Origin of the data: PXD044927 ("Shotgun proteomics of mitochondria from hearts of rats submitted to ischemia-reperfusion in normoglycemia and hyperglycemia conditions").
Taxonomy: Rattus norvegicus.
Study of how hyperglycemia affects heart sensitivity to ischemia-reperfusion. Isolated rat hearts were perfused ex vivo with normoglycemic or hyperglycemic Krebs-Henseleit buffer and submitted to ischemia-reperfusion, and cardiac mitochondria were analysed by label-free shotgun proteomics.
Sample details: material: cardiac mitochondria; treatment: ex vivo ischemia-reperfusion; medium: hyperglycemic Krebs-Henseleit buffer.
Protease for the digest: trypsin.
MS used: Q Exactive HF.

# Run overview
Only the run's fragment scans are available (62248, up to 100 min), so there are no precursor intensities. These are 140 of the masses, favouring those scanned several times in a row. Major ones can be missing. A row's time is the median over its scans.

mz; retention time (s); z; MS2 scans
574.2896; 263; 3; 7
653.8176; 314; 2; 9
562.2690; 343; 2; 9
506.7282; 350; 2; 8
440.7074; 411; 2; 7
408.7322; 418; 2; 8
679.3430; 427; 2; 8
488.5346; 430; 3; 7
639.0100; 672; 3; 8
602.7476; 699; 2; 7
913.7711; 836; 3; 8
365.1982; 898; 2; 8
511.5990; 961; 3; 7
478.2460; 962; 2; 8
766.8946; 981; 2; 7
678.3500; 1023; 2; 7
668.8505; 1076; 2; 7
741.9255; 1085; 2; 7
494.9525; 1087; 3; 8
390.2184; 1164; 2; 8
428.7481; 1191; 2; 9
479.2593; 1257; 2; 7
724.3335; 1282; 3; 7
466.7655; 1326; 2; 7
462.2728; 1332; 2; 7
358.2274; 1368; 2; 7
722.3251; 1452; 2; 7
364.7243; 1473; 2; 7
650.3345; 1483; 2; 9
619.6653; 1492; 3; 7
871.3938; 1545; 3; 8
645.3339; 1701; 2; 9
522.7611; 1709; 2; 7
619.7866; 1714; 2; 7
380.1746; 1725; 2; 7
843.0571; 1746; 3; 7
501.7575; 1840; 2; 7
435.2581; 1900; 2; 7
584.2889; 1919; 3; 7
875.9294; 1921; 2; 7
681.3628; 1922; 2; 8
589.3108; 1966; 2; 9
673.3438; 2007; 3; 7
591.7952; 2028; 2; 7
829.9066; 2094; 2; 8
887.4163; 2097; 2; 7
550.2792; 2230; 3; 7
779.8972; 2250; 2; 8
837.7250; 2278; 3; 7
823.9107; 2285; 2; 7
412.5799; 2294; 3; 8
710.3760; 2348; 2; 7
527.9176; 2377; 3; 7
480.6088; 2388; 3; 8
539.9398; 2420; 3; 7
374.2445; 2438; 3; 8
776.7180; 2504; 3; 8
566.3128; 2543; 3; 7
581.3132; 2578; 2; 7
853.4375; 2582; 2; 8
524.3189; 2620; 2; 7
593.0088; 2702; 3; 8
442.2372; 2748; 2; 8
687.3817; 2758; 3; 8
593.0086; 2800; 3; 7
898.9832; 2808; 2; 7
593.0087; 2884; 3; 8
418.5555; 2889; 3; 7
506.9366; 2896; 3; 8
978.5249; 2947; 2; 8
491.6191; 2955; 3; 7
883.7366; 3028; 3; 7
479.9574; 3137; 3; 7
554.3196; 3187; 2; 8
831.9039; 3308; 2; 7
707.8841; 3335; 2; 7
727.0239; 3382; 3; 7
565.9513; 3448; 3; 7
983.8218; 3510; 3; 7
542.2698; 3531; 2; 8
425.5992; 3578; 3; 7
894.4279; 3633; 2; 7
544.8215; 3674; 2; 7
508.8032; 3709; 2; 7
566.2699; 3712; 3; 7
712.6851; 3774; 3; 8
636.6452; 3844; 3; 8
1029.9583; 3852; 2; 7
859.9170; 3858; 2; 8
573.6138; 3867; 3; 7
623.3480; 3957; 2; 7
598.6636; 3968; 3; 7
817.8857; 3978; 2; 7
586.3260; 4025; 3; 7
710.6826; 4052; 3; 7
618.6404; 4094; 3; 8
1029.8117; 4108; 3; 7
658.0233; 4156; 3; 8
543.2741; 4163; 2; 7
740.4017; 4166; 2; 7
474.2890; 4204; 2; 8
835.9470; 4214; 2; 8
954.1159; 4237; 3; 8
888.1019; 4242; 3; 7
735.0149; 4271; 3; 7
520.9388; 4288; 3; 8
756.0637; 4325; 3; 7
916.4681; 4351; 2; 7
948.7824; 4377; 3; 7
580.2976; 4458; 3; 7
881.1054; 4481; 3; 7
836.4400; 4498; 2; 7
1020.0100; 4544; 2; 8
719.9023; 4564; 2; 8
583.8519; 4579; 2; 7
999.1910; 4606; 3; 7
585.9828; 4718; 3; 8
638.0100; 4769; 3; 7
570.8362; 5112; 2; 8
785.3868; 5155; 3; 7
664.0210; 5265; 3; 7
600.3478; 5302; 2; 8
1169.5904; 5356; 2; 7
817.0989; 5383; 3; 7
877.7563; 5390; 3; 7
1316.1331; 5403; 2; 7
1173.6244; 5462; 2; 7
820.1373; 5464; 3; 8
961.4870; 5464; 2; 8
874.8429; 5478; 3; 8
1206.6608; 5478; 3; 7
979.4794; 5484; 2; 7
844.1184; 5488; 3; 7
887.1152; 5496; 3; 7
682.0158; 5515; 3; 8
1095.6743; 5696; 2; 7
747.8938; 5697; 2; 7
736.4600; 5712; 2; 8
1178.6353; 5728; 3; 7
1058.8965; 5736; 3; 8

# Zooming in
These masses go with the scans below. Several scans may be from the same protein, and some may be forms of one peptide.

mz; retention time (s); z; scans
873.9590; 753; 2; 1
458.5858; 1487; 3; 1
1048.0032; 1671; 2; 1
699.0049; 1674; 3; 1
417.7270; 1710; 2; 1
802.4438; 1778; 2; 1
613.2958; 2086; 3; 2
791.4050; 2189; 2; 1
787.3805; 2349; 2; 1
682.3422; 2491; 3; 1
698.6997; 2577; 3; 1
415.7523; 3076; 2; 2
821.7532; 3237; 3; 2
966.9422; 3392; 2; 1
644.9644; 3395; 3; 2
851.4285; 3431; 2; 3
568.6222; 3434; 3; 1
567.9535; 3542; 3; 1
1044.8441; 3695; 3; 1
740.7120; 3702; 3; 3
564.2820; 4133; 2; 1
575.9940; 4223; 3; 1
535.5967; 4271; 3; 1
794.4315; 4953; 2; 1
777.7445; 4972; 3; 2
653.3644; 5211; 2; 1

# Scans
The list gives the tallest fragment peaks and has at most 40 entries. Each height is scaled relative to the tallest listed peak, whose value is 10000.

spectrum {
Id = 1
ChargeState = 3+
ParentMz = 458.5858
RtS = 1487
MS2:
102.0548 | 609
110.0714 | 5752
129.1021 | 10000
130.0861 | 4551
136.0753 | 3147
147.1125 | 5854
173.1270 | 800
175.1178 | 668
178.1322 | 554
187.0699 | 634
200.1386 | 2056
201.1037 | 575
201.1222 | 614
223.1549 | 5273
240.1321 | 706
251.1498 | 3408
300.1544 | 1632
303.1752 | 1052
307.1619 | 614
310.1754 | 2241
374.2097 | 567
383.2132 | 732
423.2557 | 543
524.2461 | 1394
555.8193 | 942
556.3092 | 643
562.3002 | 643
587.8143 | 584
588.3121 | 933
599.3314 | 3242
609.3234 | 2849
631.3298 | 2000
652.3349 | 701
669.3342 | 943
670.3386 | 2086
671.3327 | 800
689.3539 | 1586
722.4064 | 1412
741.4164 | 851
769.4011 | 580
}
Peak assignments:
y1: 147.1125
y2: 310.1754
y3: 423.2557
y5: 609.3234
y6: 722.4064
y10²⁺: 562.3002
b2: 251.1498
b5: 524.2461
b6: 652.3349
b7²⁺: 383.2132
y1-H2O: 129.1021
y1-NH3: 130.0861
b7-H2O²⁺: 374.2097
a2: 223.1549
int IS-CO: 173.1270
int GE: 187.0699
int IS: 201.1222
int LGE: 300.1544
imm. E: 102.0548
imm. H: 110.0714
imm. Y: 136.0753
Sequences that fit: {"HISGEKLGELYK": "99%"}
Source protein: Beta-enolase (Eno3, P15429)

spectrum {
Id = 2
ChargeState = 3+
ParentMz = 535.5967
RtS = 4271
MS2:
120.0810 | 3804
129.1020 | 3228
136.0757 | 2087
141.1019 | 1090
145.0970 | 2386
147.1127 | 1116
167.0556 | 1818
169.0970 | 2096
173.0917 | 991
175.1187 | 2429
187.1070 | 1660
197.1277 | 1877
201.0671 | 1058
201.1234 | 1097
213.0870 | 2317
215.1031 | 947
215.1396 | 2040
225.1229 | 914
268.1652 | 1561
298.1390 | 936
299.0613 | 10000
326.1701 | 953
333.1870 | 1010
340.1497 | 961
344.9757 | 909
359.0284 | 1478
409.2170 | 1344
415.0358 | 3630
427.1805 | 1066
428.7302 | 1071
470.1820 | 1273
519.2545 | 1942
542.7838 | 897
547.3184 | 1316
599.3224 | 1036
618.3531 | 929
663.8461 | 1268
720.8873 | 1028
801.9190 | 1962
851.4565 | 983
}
Peak assignments: no ion series assigned
Sequences that fit: no peptide assigned

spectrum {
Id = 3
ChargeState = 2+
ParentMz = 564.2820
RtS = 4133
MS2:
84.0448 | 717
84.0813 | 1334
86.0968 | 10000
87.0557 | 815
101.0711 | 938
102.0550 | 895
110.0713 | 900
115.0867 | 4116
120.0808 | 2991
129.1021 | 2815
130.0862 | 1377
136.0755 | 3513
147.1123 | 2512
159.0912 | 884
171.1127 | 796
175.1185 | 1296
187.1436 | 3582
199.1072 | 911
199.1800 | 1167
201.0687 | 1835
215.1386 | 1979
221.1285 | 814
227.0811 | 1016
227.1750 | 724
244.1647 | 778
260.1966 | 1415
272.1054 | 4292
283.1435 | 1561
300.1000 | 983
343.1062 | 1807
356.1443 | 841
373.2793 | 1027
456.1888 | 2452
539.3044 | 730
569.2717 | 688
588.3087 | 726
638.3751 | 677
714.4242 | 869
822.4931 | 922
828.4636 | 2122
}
Peak assignments:
y1: 147.1123
y2: 260.1966
y3: 373.2793
y5: 714.4242
y6: 828.4636
b2: 300.1000
y1-H2O: 129.1021
y1-NH3: 130.0862
a2: 272.1054
int NC[Nethylmaleimide]L: 456.1888
int NC[Nethylmaleimide]LL: 569.2717
imm. K-NH3: 84.0813
imm. L/I: 86.0968
imm. N: 87.0557
Sequences that fit: {"AC[Nethylmaleimide]NC[Nethylmaleimide]LLLK": "99%"}
Source protein: Beta-enolase (Eno3, P15429) (or a close relative)

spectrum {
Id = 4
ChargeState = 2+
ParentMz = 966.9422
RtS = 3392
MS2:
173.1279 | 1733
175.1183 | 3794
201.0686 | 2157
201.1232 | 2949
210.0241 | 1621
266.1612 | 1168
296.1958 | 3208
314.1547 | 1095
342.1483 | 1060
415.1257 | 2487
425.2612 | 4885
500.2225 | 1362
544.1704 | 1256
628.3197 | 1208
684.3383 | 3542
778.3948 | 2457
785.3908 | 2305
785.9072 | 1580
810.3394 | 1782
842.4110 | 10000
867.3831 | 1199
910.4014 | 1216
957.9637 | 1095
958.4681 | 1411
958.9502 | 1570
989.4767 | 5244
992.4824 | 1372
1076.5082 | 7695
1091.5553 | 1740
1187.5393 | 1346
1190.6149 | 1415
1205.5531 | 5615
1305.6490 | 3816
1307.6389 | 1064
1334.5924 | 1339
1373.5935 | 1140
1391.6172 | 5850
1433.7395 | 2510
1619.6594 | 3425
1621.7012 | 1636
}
Peak assignments:
y1: 175.1183
y3: 425.2612
y6: 684.3383
y7: 785.3908
y8: 842.4110
y9: 989.4767
y10: 1076.5082
y11: 1205.5531
y12: 1334.5924
y13: 1391.6172
y14: 1619.6594
y14²⁺: 810.3394
y16²⁺: 910.4014
b2: 201.1232
y11-H2O: 1187.5393
y13-H2O: 1373.5935
b3-H2O: 296.1958
a2: 173.1279
int LC[Nethylmaleimide]-CO: 314.1547
int LC[Nethylmaleimide]: 342.1483
int C[Nethylmaleimide]GE: 415.1257
int C[Nethylmaleimide]GEE: 544.1704
Sequences that fit: {"LSLC[Nethylmaleimide]GEESFGTGSDHIR": "99%"}
Source protein: Phosphoglucomutase-1 (Pgm1, P38652)
Probable co-eluting peptide: NTFHKDVVVDLVC[Nethylmaleimide]YR (2+, m/z 966.99): b4 500.2225, b5 628.3197, y5 778.3948, y7 992.4824, y8 1091.5553, y9 1190.6149, y10 1305.6490, y11 1433.7395

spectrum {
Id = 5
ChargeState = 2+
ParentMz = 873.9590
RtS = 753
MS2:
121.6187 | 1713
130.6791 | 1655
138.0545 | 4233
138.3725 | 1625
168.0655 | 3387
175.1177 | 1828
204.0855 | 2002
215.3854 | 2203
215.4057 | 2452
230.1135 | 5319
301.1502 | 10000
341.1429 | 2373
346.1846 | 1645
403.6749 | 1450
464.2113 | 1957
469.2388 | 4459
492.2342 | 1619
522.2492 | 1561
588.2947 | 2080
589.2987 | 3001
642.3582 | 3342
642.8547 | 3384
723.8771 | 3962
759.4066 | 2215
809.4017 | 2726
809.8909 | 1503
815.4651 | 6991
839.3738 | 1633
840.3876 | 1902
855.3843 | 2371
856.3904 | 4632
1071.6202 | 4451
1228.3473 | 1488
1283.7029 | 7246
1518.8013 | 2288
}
Peak assignments:
y8: 815.4651
y10: 1071.6202
y12: 1283.7029
y12²⁺: 642.3582
y13²⁺: 723.8771
y14²⁺: 759.4066
b2: 230.1135
b3: 301.1502
b4: 464.2113
int PDQ: 341.1429
int PDQK: 469.2388
y12²⁺ 13C: 642.8547
Sequences that fit: {"TQAYPDQKPGTSGLRK": "90%"}
Source protein: Phosphoglucomutase-1 (Pgm1, P38652)

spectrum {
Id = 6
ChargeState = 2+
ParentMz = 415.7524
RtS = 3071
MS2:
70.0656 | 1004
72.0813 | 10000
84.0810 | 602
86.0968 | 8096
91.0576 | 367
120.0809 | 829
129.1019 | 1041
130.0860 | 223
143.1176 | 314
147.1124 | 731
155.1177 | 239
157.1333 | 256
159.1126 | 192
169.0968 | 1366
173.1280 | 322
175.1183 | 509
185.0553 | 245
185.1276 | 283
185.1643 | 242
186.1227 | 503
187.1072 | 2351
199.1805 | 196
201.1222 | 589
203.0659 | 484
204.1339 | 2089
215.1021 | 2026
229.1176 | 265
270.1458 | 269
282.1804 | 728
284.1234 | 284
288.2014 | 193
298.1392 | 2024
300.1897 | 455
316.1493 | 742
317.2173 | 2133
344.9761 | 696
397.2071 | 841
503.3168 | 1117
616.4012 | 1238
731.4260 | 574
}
Peak assignments:
y1: 147.1124
y2: 204.1339
y3: 317.2173
y5: 503.3168
y6: 616.4012
y7: 731.4260
b2: 215.1021
y1-H2O: 129.1019
y1-NH3: 130.0860
y2-H2O: 186.1227
b4-H2O: 397.2071
a2: 187.1072
a3: 300.1897
int LS-CO: 173.1280
int LS: 201.1222
int DL: 229.1176
int DLS-H2O: 298.1392
int DLS: 316.1493
imm. V: 72.0813
imm. K-NH3: 84.0810
imm. L/I: 86.0968
Sequences that fit: {"VDLSVLGK": "99%"}
Source protein: a variant or close relative of Phosphoglucomutase-1 (Pgm1, P38652)

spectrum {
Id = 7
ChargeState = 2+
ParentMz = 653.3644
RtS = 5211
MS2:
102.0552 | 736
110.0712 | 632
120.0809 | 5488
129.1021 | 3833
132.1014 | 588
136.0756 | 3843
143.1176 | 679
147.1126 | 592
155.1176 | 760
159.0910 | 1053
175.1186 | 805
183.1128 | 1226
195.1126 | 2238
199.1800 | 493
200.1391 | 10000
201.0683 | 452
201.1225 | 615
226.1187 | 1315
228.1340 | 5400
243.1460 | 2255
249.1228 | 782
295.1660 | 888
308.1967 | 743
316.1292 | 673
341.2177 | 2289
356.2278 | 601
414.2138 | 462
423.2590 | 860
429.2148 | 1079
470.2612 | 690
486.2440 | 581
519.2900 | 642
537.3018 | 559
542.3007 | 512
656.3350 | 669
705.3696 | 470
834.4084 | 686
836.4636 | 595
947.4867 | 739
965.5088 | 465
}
Peak assignments:
y1: 132.1014
y2: 295.1660
y3: 423.2590
y4: 537.3018
y6: 836.4636
y7: 965.5088
b2: 228.1340
b3: 341.2177
b4: 470.2612
b5: 656.3350
y4-H2O: 519.2900
a2: 200.1391
int NK: 243.1460
int EW: 316.1292
int LNK: 356.2278
int WLN: 414.2138
int IEW: 429.2148
imm. E: 102.0552
imm. Y: 136.0756
imm. W: 159.0910
Sequences that fit: {"NLIEWLNKYI": "99%"}
Source protein: Carboxymethylenebutenolidase homolog (Cmbl, Q7TP52)

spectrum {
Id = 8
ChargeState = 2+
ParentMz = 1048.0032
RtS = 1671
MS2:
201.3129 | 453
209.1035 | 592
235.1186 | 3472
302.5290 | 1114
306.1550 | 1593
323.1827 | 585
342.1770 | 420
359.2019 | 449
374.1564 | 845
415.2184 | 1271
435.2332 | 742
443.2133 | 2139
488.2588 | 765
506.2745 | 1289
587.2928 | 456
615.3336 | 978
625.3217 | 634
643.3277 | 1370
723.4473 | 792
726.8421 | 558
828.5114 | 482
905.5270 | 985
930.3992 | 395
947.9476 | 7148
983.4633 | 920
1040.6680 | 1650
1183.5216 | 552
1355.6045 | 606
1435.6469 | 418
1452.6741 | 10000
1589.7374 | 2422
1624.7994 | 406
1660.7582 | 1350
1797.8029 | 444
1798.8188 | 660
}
Peak assignments:
y3: 359.2019
y8: 983.4633
y10: 1183.5216
y12: 1355.6045
y13: 1452.6741
y13²⁺: 726.8421
y14: 1589.7374
y15: 1660.7582
y16: 1797.8029
y17²⁺: 947.9476
b4: 435.2332
b5: 506.2745
b6: 643.3277
y3-NH3: 342.1770
y13-NH3: 1435.6469
b5-H2O: 488.2588
b6-H2O: 625.3217
a6: 615.3336
int HA: 209.1035
int PH: 235.1186
int PHA: 306.1550
int PHAH: 443.2133
y16 13C: 1798.8188
Sequences that fit: {"TVPHAHPATAEYEFANPSR": "99%"}
Source protein: Heat shock protein beta-2 (Hspb2, O35878)

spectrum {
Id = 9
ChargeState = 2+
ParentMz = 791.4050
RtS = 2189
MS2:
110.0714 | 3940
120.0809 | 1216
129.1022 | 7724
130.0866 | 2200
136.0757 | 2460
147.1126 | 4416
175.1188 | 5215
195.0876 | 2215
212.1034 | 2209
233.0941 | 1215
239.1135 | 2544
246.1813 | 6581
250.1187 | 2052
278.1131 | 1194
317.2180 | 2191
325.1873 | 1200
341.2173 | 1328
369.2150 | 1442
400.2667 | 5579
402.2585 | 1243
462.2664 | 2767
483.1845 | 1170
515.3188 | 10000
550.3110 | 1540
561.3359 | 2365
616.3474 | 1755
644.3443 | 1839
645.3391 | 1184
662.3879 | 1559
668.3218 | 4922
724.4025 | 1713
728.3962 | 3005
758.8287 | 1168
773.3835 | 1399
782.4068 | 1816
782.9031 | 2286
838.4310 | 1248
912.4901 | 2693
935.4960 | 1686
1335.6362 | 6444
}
Peak assignments:
y1: 175.1188
y3: 402.2585
y9²⁺: 550.3110
b2: 239.1135
b4: 483.1845
precursor-H2O²⁺: 782.4068
precursor-NH3²⁺: 782.9031
imm. H: 110.0714
Sequences that fit: {"THEDILENLDARR": "75%"}
Source protein: 3-mercaptopyruvate sulfurtransferase (Mpst, P97532), if the peptide is right

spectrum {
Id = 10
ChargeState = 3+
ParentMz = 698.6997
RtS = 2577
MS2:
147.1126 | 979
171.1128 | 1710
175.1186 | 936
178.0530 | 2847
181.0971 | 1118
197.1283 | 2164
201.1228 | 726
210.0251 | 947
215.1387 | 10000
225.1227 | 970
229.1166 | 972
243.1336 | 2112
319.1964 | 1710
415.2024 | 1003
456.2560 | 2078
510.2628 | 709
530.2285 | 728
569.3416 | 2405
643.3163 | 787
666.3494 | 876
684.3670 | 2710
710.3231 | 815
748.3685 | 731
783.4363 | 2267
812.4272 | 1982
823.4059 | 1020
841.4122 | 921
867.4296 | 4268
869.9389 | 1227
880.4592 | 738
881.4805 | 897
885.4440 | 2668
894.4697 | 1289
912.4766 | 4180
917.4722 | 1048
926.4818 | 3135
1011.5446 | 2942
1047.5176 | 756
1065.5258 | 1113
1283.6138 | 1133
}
Peak assignments:
y1: 147.1126
y3: 319.1964
y4: 456.2560
y5: 569.3416
y6: 684.3670
y7: 783.4363
y8: 912.4766
y9: 1011.5446
y15²⁺: 812.4272
y16²⁺: 869.9389
y17²⁺: 926.4818
b2: 243.1336
b8: 885.4440
y2-NH3: 201.1228
y8-H2O: 894.4697
y17-H2O²⁺: 917.4722
b2-H2O: 225.1227
b8-H2O: 867.4296
b10-H2O: 1065.5258
a2: 215.1387
int LD: 229.1166
int SRGN: 415.2024
Sequences that fit: {"EILDSRGNPTVEVDLHTAK": "99%"}
Source protein: Beta-enolase (Eno3, P15429) (or a close relative)

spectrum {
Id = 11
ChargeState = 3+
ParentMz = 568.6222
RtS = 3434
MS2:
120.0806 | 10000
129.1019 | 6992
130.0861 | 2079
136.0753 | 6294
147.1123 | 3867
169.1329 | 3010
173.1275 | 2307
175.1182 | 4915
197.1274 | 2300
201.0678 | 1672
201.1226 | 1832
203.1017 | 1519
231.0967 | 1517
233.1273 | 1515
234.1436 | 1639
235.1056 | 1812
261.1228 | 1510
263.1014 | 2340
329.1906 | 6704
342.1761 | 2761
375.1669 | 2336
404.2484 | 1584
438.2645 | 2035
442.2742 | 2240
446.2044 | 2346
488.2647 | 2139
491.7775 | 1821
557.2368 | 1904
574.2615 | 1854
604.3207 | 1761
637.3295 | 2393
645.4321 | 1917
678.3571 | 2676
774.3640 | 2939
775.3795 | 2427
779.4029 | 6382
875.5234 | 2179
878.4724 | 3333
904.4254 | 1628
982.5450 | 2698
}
Peak assignments:
y1: 147.1123
y2: 375.1669
y3: 446.2044
y4: 574.2615
b3: 342.1761
y1-H2O: 129.1019
y1-NH3: 130.0861
y4-NH3: 557.2368
Sequences that fit: {"VNQIGSVTESIQAC[Nethylmaleimide]K isolated at M+2": "65%", "VNQIGSVTESLQAC[Nethylmaleimide]K isolated at M+2": "25%"}
Source protein: Beta-enolase (Eno3, P15429) (or a close relative)

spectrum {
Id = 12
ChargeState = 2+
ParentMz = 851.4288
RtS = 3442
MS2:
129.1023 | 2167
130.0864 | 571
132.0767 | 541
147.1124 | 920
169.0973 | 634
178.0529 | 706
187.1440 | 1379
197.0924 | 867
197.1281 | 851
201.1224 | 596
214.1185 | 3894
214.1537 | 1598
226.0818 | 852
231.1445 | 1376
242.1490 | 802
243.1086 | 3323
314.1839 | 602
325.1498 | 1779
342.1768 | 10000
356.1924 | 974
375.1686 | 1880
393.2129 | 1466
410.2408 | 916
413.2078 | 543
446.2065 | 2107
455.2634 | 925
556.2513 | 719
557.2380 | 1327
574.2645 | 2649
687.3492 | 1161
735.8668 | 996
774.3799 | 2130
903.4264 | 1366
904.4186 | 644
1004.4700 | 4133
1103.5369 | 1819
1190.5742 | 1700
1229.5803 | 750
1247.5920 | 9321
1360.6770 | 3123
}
Peak assignments:
y1: 147.1124
y2: 375.1686
y3: 446.2065
y4: 574.2645
y5: 687.3492
y6: 774.3799
y7: 903.4264
y8: 1004.4700
y9: 1103.5369
y10: 1190.5742
y11: 1247.5920
y12: 1360.6770
b2: 214.1185
b3: 342.1768
b4: 455.2634
y1-H2O: 129.1023
y1-NH3: 130.0864
y4-H2O: 556.2513
y4-NH3: 557.2380
y11-H2O: 1229.5803
y13-H2O²⁺: 735.8668
b2-NH3: 197.0924
b3-NH3: 325.1498
a3: 314.1839
int VT: 201.1224
int QI-CO: 214.1537
int QI: 242.1490
int NQ: 243.1086
int NQI: 356.1924
Sequences that fit: {"VNQIGSVTESLQAC[Nethylmaleimide]K": "50%", "VNQIGSVTESIQAC[Nethylmaleimide]K": "50%"}
Source protein: Beta-enolase (Eno3, P15429) (or a close relative)

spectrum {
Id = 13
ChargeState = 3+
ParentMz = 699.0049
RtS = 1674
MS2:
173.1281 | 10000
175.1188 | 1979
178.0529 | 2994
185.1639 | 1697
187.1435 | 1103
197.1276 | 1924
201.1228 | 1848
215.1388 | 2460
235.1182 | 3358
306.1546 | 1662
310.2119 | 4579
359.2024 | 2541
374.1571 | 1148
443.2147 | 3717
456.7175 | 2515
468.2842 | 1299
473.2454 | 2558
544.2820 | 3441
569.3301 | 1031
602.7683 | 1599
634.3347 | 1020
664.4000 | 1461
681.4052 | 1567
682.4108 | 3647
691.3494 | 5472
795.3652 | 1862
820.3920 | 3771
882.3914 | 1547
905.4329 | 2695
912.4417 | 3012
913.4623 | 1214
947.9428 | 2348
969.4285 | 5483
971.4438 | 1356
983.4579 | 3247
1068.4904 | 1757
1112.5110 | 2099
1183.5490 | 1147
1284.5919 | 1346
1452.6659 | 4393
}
Same neutral mass as scan 8, at another charge and at about the same time. Recurring here: scan 8's y3, y8, y13 and y17²⁺.
Peak assignments:
y1: 175.1188
y3: 359.2024
y4: 473.2454
y5: 544.2820
y6: 691.3494
y7: 820.3920
y8: 983.4579
y11: 1284.5919
y13: 1452.6659
y14²⁺: 795.3652
y17²⁺: 947.9428
b2: 201.1228
a2: 173.1281
int VP: 197.1276
int PH: 235.1182
int PHA: 306.1546
int PHAH: 443.2147
Sequences that fit: {"TVPHAHPATAEYEFANPSR": "99%"}
Source protein: Heat shock protein beta-2 (Hspb2, O35878)

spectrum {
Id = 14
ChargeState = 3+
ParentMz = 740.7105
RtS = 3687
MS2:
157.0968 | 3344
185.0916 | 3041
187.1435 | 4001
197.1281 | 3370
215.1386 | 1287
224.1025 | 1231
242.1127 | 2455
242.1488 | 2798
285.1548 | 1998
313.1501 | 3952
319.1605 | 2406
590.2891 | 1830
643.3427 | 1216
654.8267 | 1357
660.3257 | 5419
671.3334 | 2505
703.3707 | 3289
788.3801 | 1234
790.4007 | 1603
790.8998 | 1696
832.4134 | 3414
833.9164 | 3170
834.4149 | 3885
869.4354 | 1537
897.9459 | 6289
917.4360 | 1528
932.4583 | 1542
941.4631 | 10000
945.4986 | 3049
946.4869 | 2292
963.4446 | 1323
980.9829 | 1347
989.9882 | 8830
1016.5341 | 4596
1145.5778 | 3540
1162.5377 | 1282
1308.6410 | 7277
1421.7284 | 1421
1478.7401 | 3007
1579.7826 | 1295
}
Peak assignments:
y3: 319.1605
y5: 590.2891
y6: 703.3707
y7: 832.4134
y8: 945.4986
y9: 1016.5341
y10: 1145.5778
y11: 1308.6410
y11²⁺: 654.8267
y12: 1421.7284
y13: 1478.7401
y14: 1579.7826
y14²⁺: 790.4007
y15²⁺: 833.9164
y16²⁺: 869.4354
y17²⁺: 897.9459
y18²⁺: 941.4631
y19²⁺: 989.9882
y19³⁺: 660.3257
b3: 242.1488
y18-H2O²⁺: 932.4583
y19-H2O²⁺: 980.9829
int PS-CO: 157.0968
int PS: 185.0916
int VP: 197.1281
int PSG-H2O: 224.1025
int PSG: 242.1127
int PSGA: 313.1501
y14²⁺ 13C: 790.8998
y15²⁺ 13C: 834.4149
Sequences that fit: {"AAVPSGASTGIYEALELRDGDK": "99%"}
Source protein: Beta-enolase (Eno3, P15429) (or a close relative)

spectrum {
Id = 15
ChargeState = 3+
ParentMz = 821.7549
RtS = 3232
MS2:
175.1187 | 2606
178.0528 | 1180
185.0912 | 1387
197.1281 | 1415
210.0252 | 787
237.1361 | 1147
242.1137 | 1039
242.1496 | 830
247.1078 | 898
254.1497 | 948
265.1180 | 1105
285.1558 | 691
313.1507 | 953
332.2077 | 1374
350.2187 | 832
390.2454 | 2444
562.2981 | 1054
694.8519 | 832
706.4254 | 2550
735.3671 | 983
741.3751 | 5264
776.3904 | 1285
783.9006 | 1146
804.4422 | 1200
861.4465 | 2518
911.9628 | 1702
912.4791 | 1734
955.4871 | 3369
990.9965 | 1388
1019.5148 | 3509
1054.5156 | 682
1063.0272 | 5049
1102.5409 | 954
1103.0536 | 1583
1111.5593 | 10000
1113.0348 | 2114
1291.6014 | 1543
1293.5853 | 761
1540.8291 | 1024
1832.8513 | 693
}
Relative to scan 14, the neutral mass is about 243.13 Da heavier. The peaks in common include that scan's b3. Moved by the same mass, divided by the ion's charge: that scan's y3 to 562.2981 (y5 here), y11²⁺ to 776.3904 (y13²⁺ here), y14²⁺ to 911.9628 (y16²⁺ here), y15²⁺ to 955.4871 (y17²⁺ here), y16²⁺ to 990.9965 (y18²⁺ here).
Peak assignments:
y1: 175.1187
y3: 390.2454
y5: 562.2981
y12²⁺: 694.8519
y13²⁺: 776.3904
y15²⁺: 861.4465
y16²⁺: 911.9628
y17²⁺: 955.4871
y18²⁺: 990.9965
y19²⁺: 1019.5148
y20²⁺: 1063.0272
y21²⁺: 1111.5593
y21³⁺: 741.3751
b3: 242.1496
b11: 912.4791
y20-NH3²⁺: 1054.5156
y21-H2O²⁺: 1102.5409
y21-NH3²⁺: 1103.0536
int PS: 185.0912
int VP: 197.1281
int PSG: 242.1137
int PSGA: 313.1507
Sequences that fit: {"AAVPSGASTGIYEALELRDGDKSR": "99%"}
Source protein: Beta-enolase (Eno3, P15429)

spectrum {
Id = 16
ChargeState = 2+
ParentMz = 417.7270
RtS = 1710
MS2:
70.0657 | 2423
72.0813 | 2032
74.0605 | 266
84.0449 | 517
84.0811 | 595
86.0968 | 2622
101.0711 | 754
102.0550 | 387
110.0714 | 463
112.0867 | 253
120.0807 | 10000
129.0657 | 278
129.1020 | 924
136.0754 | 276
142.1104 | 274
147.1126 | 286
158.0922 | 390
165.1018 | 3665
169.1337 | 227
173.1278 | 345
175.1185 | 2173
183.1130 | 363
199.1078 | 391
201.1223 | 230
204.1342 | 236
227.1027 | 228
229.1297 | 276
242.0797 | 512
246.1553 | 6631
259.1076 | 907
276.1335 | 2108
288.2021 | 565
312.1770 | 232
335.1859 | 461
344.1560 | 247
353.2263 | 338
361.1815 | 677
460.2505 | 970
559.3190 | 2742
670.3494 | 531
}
Peak assignments:
y1: 175.1185
y2: 246.1553
y3: 361.1815
y4: 460.2505
y5: 559.3190
b2: 276.1335
y1-NH3: 158.0922
y2-NH3: 229.1297
y3-NH3: 344.1560
y6-NH3: 670.3494
y6-H2O²⁺: 335.1859
b2-NH3: 259.1076
imm. V: 72.0813
imm. Q-NH3: 84.0449
imm. Q: 101.0711
imm. R-NH3: 112.0867
imm. F: 120.0807
Sequences that fit: {"FQVVDAR": "99%"}
Source protein: 3-mercaptopyruvate sulfurtransferase (Mpst, P97532)

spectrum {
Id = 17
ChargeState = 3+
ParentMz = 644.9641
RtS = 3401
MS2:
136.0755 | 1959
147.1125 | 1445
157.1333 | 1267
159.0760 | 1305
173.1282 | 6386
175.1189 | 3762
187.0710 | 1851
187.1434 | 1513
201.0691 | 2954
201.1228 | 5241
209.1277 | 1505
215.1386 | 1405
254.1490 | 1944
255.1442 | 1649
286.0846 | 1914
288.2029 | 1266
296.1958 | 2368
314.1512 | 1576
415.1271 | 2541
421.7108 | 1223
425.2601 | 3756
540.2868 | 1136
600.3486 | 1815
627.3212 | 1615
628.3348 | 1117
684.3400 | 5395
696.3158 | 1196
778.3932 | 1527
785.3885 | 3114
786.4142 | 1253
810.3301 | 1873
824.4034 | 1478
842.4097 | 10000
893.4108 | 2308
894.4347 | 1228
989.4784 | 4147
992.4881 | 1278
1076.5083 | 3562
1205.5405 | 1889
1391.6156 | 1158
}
Same neutral mass as scan 4, in a different charge state and at about the same time. Recurring here: that scan's y6, y7, y8, y9, y10, y11, y13 and y14²⁺.
Peak assignments:
y1: 175.1189
y2: 288.2029
y3: 425.2601
y4: 540.2868
y5: 627.3212
y6: 684.3400
y7: 785.3885
y8: 842.4097
y8²⁺: 421.7108
y9: 989.4784
y10: 1076.5083
y11: 1205.5405
y13: 1391.6156
y13²⁺: 696.3158
y14²⁺: 810.3301
b2: 201.1228
y8-H2O: 824.4034
b3-H2O: 296.1958
a2: 173.1282
int GT: 159.0760
int GE: 187.0710
int C[Nethylmaleimide]G: 286.0846
int C[Nethylmaleimide]GE: 415.1271
Sequences that fit: {"LSLC[Nethylmaleimide]GEESFGTGSDHIR": "99%"}
Source protein: Phosphoglucomutase-1 (Pgm1, P38652)

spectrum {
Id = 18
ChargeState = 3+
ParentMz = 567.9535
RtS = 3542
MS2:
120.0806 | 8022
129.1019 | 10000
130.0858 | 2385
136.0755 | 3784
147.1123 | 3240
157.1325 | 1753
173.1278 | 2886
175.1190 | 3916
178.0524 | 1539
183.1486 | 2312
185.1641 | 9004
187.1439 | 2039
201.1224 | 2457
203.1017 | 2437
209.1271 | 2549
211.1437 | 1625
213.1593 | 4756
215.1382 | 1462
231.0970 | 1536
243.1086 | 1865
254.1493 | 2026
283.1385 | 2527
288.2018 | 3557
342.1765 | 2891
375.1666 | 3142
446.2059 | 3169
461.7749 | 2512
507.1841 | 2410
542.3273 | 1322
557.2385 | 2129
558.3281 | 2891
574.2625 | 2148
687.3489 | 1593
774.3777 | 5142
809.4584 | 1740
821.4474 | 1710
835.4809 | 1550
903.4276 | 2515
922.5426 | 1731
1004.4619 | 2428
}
Peak assignments:
y1: 147.1123
y2: 375.1666
y3: 446.2059
y4: 574.2625
y5: 687.3489
y6: 774.3777
y7: 903.4276
y8: 1004.4619
b3: 342.1765
y1-H2O: 129.1019
y1-NH3: 130.0858
y4-NH3: 557.2385
Sequences that fit: {"VNQIGSVTESLQAC[Nethylmaleimide]K": "50%", "VNQIGSVTESIQAC[Nethylmaleimide]K": "50%"}
Source protein: Beta-enolase (Eno3, P15429) (or a close relative)

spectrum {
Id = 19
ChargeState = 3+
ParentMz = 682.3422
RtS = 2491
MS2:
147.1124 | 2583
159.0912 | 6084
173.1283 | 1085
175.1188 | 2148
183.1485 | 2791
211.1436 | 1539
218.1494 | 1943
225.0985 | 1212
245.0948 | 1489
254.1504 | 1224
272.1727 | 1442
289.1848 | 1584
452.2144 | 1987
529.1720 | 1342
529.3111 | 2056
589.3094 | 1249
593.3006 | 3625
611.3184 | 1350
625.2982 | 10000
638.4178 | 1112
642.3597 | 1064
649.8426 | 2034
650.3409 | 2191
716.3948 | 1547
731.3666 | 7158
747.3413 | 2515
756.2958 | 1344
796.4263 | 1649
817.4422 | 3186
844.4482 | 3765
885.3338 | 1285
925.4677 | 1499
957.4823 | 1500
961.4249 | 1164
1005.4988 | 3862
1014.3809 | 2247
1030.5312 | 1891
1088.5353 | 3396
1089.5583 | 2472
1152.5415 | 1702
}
Peak assignments:
y1: 147.1124
y7: 796.4263
y8: 925.4677
y9: 1088.5353
y11²⁺: 649.8426
b7: 747.3413
b9: 957.4823
b11²⁺: 625.2982
y11²⁺ 13C: 650.3409
Sequences that fit: {"GFNKNDAPLYEINGDHLK": "90%"}
Source protein: Glypican 4 (Gpc4, Q642B0)
Probable co-eluting peptide: LPM[Oxidation]GMTAENLAAK (2+, m/z 681.84): b2 211.1436, y2 218.1494, y3 289.1848, y7 716.3948, y8 817.4422, y10 1005.4988, y11 1152.5415

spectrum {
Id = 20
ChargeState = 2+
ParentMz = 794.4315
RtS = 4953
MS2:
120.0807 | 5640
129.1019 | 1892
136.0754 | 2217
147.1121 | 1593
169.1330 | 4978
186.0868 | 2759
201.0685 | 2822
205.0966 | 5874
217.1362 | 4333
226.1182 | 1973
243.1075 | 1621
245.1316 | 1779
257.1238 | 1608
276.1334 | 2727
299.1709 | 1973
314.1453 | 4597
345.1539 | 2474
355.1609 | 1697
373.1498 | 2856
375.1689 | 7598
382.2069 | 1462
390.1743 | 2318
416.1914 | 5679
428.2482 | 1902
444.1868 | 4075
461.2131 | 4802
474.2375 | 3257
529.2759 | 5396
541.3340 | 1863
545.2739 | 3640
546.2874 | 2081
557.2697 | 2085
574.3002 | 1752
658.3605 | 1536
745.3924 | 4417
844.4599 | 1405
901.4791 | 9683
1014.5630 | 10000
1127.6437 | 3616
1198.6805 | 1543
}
Peak assignments:
y1: 147.1121
y2: 375.1689
y3: 474.2375
y4: 545.2739
y5: 658.3605
y6: 745.3924
y7: 844.4599
y8: 901.4791
y9: 1014.5630
y10: 1127.6437
y11: 1198.6805
b2: 205.0966
b3: 276.1334
b4: 390.1743
b5: 461.2131
b6: 574.3002
y1-H2O: 129.1019
b4-NH3: 373.1498
b5-NH3: 444.1868
b6-NH3: 557.2697
int AN: 186.0868
int GAN: 243.1075
int ANA: 257.1238
int NAI: 299.1709
int GANA: 314.1453
imm. F: 120.0807
Sequences that fit: {"FGANAILGVSLAVC[Nethylmaleimide]K": "99%"}
Source protein: Beta-enolase (Eno3, P15429) (or a close relative)

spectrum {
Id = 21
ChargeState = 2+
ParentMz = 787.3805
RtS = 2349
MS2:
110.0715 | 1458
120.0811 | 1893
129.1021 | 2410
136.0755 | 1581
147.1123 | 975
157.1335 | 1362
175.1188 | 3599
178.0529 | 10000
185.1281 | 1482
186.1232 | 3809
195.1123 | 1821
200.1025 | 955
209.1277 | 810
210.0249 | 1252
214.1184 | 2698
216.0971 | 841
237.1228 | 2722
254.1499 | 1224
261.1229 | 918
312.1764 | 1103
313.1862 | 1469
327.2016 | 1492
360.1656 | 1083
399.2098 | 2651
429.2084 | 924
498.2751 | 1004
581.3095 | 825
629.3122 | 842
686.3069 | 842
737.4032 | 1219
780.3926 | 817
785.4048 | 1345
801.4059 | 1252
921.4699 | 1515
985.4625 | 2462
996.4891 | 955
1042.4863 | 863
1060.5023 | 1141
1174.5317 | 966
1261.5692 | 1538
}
Peak assignments:
y1: 175.1188
y2: 312.1764
y3: 399.2098
y4: 498.2751
y5: 629.3122
y7: 785.4048
y9: 1060.5023
y10: 1174.5317
y11: 1261.5692
b2: 185.1281
b3: 313.1862
y8-H2O: 985.4625
y9-H2O: 1042.4863
y12-H2O²⁺: 686.3069
a2: 157.1335
imm. H: 110.0715
Sequences that fit: {"LAQSNGW[Dioxidation]GVMVSHR": "85%"}
Source protein: Beta-enolase (Eno3, P15429) (or a close relative)

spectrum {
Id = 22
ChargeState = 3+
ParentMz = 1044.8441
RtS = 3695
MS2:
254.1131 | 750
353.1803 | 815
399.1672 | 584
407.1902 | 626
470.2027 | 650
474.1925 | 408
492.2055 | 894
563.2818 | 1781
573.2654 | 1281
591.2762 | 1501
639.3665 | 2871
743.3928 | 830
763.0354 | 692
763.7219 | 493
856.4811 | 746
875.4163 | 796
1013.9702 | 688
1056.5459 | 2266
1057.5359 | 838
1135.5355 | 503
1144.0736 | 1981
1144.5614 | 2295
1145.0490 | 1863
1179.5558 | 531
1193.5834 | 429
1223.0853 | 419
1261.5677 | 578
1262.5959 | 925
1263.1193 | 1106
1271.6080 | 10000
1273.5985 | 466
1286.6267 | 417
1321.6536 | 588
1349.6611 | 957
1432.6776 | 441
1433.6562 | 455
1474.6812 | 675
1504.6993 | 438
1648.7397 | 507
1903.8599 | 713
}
Peak assignments:
y6: 639.3665
y18²⁺: 875.4163
y23²⁺: 1144.0736
y24²⁺: 1179.5558
y25²⁺: 1223.0853
y26²⁺: 1271.6080
y28²⁺: 1349.6611
b5: 492.2055
b6: 591.2762
y23-NH3²⁺: 1135.5355
y26-H2O²⁺: 1262.5959
y26-NH3²⁺: 1263.1193
b3-H2O: 254.1131
b5-H2O: 474.1925
b6-H2O: 573.2654
a6: 563.2818
int PSAP: 353.1803
int SYGV: 407.1902
Sequences that fit: {"SPSYGVPSAPPTLEGPAEEPFPGGGDGPRPGR": "90%"}
Source protein: Mitochondrial outer membrane protein SLC25A46 (Slc25a46, Q5EB62)

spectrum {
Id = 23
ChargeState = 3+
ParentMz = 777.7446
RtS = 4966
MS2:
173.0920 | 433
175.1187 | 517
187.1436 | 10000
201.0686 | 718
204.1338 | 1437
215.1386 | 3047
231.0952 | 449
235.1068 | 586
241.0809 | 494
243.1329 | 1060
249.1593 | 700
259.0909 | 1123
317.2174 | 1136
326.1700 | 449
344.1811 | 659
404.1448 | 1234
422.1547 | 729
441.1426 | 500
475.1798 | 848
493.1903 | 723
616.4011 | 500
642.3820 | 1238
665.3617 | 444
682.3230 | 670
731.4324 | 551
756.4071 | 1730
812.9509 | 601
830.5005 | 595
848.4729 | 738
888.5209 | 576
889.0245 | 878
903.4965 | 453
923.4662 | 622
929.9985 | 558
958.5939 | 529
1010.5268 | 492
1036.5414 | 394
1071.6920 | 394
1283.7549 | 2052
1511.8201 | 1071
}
Relative to scan 6, the neutral mass is about 1500.72 Da heavier. Shared peaks include scan 6's y2, y3, y6 and y7.
Peak assignments:
y2: 204.1338
y3: 317.2174
y6: 616.4011
y7: 731.4324
y8: 830.5005
y9: 958.5939
y12: 1283.7549
y12²⁺: 642.3820
y13: 1511.8201
y13²⁺: 756.4071
y14²⁺: 812.9509
y15²⁺: 848.4729
y16²⁺: 929.9985
b2: 215.1386
b3: 344.1811
b3-H2O: 326.1700
a2: 187.1436
int EE-CO: 231.0952
int YA: 235.1068
int EE-H2O: 241.0809
int IE: 243.1329
int EE: 259.0909
int EEY-H2O: 404.1448
int EEY: 422.1547
int C[Nethylmaleimide]PD: 441.1426
int EEYA: 493.1903
Sequences that fit: {"TIEEYAIC[Nethylmaleimide]PDLKVDLSVLGK": "99%"}
Source protein: a variant or close relative of Phosphoglucomutase-1 (Pgm1, P38652)

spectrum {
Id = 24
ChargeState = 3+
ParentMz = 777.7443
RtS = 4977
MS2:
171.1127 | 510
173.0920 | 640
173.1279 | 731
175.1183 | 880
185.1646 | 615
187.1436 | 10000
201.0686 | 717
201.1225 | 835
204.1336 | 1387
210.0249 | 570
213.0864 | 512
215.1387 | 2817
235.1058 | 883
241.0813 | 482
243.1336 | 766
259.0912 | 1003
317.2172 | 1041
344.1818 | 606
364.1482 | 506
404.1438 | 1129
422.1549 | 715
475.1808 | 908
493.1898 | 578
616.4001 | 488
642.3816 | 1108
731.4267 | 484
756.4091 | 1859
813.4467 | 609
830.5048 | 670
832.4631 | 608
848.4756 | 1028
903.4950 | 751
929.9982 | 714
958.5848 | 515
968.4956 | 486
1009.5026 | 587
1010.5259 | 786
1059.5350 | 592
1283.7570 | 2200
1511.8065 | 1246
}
The same precursor as scan 23 and at about the same time. Recurring here: that scan's y8, y9, y12, y12²⁺, y13, y13²⁺, y15²⁺ and y16²⁺.
Peak assignments:
y2: 204.1336
y3: 317.2172
y6: 616.4001
y7: 731.4267
y8: 830.5048
y9: 958.5848
y12: 1283.7570
y12²⁺: 642.3816
y13: 1511.8065
y13²⁺: 756.4091
y15²⁺: 848.4756
y16²⁺: 929.9982
b2: 215.1387
b3: 344.1818
a2: 187.1436
int LG: 171.1127
int LS-CO: 173.1279
int LS: 201.1225
int PD: 213.0864
int YA: 235.1058
int EE-H2O: 241.0813
int IE: 243.1336
int EE: 259.0912
int EYA: 364.1482
int EEY-H2O: 404.1438
int EEY: 422.1549
int EEYA: 493.1898
Sequences that fit: {"TIEEYAIC[Nethylmaleimide]PDLKVDLSVLGK": "99%"}
Source protein: a variant or close relative of Phosphoglucomutase-1 (Pgm1, P38652)

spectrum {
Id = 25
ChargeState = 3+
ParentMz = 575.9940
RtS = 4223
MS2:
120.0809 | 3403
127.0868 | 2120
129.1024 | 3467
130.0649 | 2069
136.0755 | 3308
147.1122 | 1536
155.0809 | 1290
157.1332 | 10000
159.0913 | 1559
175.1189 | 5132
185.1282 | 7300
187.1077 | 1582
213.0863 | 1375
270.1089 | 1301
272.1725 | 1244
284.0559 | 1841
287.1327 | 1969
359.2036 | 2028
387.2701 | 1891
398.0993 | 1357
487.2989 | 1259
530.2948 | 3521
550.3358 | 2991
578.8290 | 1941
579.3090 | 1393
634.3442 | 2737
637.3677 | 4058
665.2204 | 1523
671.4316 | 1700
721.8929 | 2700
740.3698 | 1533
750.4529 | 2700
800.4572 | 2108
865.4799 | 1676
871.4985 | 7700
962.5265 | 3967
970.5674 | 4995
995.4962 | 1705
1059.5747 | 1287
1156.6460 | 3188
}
Peak assignments:
y1: 175.1189
y2: 272.1725
y3: 359.2036
y4: 487.2989
y7: 800.4572
y8: 871.4985
y9: 970.5674
y10: 1156.6460
y10²⁺: 578.8290
y13²⁺: 721.8929
b2: 185.1282
y11-NH3²⁺: 634.3442
a2: 157.1332
int VS: 187.1077
int SAQ: 287.1327
imm. W: 159.0913
Sequences that fit: {"ALVSAQWVAEALKSPR": "99%"}
Source protein: 3-mercaptopyruvate sulfurtransferase (Mpst, P97532)

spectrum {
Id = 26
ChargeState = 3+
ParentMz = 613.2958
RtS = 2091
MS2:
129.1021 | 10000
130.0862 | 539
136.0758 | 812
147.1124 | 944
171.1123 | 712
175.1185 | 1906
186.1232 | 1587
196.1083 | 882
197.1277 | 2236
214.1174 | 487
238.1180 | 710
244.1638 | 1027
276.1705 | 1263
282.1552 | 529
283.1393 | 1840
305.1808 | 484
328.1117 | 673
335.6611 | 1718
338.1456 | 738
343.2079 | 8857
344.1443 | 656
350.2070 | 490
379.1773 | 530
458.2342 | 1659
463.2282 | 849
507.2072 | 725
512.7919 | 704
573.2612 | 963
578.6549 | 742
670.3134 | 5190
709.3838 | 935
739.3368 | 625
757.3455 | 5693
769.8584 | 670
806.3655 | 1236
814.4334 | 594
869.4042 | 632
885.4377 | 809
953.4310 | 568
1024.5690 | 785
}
Peak assignments:
y1: 175.1185
y3: 343.2079
y4: 458.2342
y5: 573.2612
y6: 670.3134
y6²⁺: 335.6611
y7: 757.3455
y7²⁺: 379.1773
y8: 885.4377
y13²⁺: 769.8584
b4: 463.2282
b7: 806.3655
b8: 953.4310
y7-H2O: 739.3368
b3-H2O: 282.1552
b3-NH3: 283.1393
int GK: 186.1232
int FK: 276.1705
int PDD: 328.1117
int DLD: 344.1443
int YDLD: 507.2072
imm. Y: 136.0758
Sequences that fit: {"NGKYDLDFKSPDDPAR": "99%"}
Source protein: Beta-enolase (Eno3, P15429)

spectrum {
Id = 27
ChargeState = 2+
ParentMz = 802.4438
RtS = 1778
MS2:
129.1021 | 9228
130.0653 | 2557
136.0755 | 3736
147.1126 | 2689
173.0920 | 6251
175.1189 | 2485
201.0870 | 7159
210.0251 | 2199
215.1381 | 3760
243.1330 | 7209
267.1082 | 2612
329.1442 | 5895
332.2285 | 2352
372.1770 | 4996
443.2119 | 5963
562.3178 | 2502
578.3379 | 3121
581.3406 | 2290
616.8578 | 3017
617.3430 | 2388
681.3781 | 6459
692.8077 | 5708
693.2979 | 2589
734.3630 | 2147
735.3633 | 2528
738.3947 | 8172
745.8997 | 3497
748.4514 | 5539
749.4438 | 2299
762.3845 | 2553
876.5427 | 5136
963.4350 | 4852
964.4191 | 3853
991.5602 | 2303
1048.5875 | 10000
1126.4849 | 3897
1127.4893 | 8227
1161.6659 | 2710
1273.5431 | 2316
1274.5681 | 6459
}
Peak assignments:
y1: 147.1126
y5: 578.3379
y7: 748.4514
y8: 876.5427
y9: 991.5602
y10: 1048.5875
y11: 1161.6659
y11²⁺: 581.3406
y12²⁺: 616.8578
y13²⁺: 681.3781
y14²⁺: 745.8997
b2: 243.1330
b3: 372.1770
b4: 443.2119
y1-H2O: 129.1021
a2: 215.1381
Sequences that fit: {"IEEALGDKAVFAGRK": "99%"}
Source protein: Beta-enolase (Eno3, P15429)

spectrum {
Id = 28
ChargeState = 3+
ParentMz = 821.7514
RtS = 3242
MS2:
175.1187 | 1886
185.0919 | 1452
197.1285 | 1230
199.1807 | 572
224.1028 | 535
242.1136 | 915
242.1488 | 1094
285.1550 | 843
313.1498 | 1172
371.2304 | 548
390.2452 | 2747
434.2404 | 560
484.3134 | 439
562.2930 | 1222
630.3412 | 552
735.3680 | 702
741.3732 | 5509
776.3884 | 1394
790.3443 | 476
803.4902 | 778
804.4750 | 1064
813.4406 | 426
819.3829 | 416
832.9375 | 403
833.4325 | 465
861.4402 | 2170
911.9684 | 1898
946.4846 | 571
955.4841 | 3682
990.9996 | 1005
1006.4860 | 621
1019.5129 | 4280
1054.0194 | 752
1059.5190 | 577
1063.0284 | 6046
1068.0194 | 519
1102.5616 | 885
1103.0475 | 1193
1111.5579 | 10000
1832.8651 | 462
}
Same precursor as scan 15 and at about the same time. Recurring here: scan 15's y15²⁺, y16²⁺, y17²⁺, y18²⁺, y19²⁺, y20²⁺, y21²⁺ and y21³⁺.
Peak assignments:
y1: 175.1187
y3: 390.2452
y5: 562.2930
y7: 833.4325
y11²⁺: 630.3412
y13²⁺: 776.3884
y14²⁺: 832.9375
y15²⁺: 861.4402
y16²⁺: 911.9684
y17²⁺: 955.4841
y18²⁺: 990.9996
y19²⁺: 1019.5129
y20²⁺: 1063.0284
y21²⁺: 1111.5579
y21³⁺: 741.3732
b3: 242.1488
y17-H2O²⁺: 946.4846
y20-H2O²⁺: 1054.0194
y21-H2O²⁺: 1102.5616
y21-NH3²⁺: 1103.0475
int PS: 185.0919
int VP: 197.1285
int PSG-H2O: 224.1028
int PSG: 242.1136
int PSGA: 313.1498
Sequences that fit: {"AAVPSGASTGIYEALELRDGDKSR": "99%"}
Source protein: Beta-enolase (Eno3, P15429)

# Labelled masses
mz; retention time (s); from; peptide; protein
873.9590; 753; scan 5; TQAYPDQKPGTSGLRK; Pgm1
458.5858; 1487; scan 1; HISGEKLGELYK; Eno3
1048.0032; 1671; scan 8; TVPHAHPATAEYEFANPSR; Hspb2
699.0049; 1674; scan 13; TVPHAHPATAEYEFANPSR; Hspb2
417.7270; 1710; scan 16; FQVVDAR; Mpst
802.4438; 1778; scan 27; IEEALGDKAVFAGRK; Eno3
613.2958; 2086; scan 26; NGKYDLDFKSPDDPAR; Eno3
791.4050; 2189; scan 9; THEDILENLDARR (uncertain); Mpst, if the peptide is right
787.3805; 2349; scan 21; LAQSNGW[Dioxidation]GVMVSHR; Eno3 (or a close relative)
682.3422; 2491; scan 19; GFNKNDAPLYEINGDHLK; Gpc4
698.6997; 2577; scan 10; EILDSRGNPTVEVDLHTAK; Eno3 (or a close relative)
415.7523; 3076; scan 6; VDLSVLGK; a variant or close relative of Pgm1
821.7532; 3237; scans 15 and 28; AAVPSGASTGIYEALELRDGDKSR; Eno3
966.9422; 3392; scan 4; LSLC[Nethylmaleimide]GEESFGTGSDHIR; Pgm1
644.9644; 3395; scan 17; LSLC[Nethylmaleimide]GEESFGTGSDHIR; Pgm1
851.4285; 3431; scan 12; VNQIGSVTESLQAC[Nethylmaleimide]K (I or L uncertain); Eno3 (or a close relative)
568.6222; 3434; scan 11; VNQIGSVTESIQAC[Nethylmaleimide]K isolated at M+2 (I or L uncertain); Eno3 (or a close relative)
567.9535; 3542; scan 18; VNQIGSVTESLQAC[Nethylmaleimide]K (I or L uncertain); Eno3 (or a close relative)
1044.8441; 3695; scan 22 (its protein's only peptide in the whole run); SPSYGVPSAPPTLEGPAEEPFPGGGDGPRPGR; Slc25a46 (rests on one peptide)
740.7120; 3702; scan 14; AAVPSGASTGIYEALELRDGDK; Eno3 (or a close relative)
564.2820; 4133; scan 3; AC[Nethylmaleimide]NC[Nethylmaleimide]LLLK; Eno3 (or a close relative)
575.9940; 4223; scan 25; ALVSAQWVAEALKSPR; Mpst
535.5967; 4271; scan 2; unknown; -
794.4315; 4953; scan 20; FGANAILGVSLAVC[Nethylmaleimide]K; Eno3 (or a close relative)
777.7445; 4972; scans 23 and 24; TIEEYAIC[Nethylmaleimide]PDLKVDLSVLGK; a variant or close relative of Pgm1
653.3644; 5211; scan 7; NLIEWLNKYI; Cmbl

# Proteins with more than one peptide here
- Scans 1, 3, 10, 11, 12, 14, 15, 18, 20, 21, 26, 27 and 28: 11 peptides of Beta-enolase (Eno3, P15429). These scans cover residues 10-28, 33-56, 106-120, 254-281, 336-372 and 413-427 of its 434 residues. 7 of the peptides could also come from a close relative.
- Scans 4, 5, 6, 17, 23 and 24: 4 peptides of Phosphoglucomutase-1 (Pgm1, P38652) or of its close relatives.
- Scans 16 and 25: 2 peptides of 3-mercaptopyruvate sulfurtransferase (Mpst, P97532). These scans cover residues 9-24 and 178-184 of its 297 residues. Scan 9 may belong here too.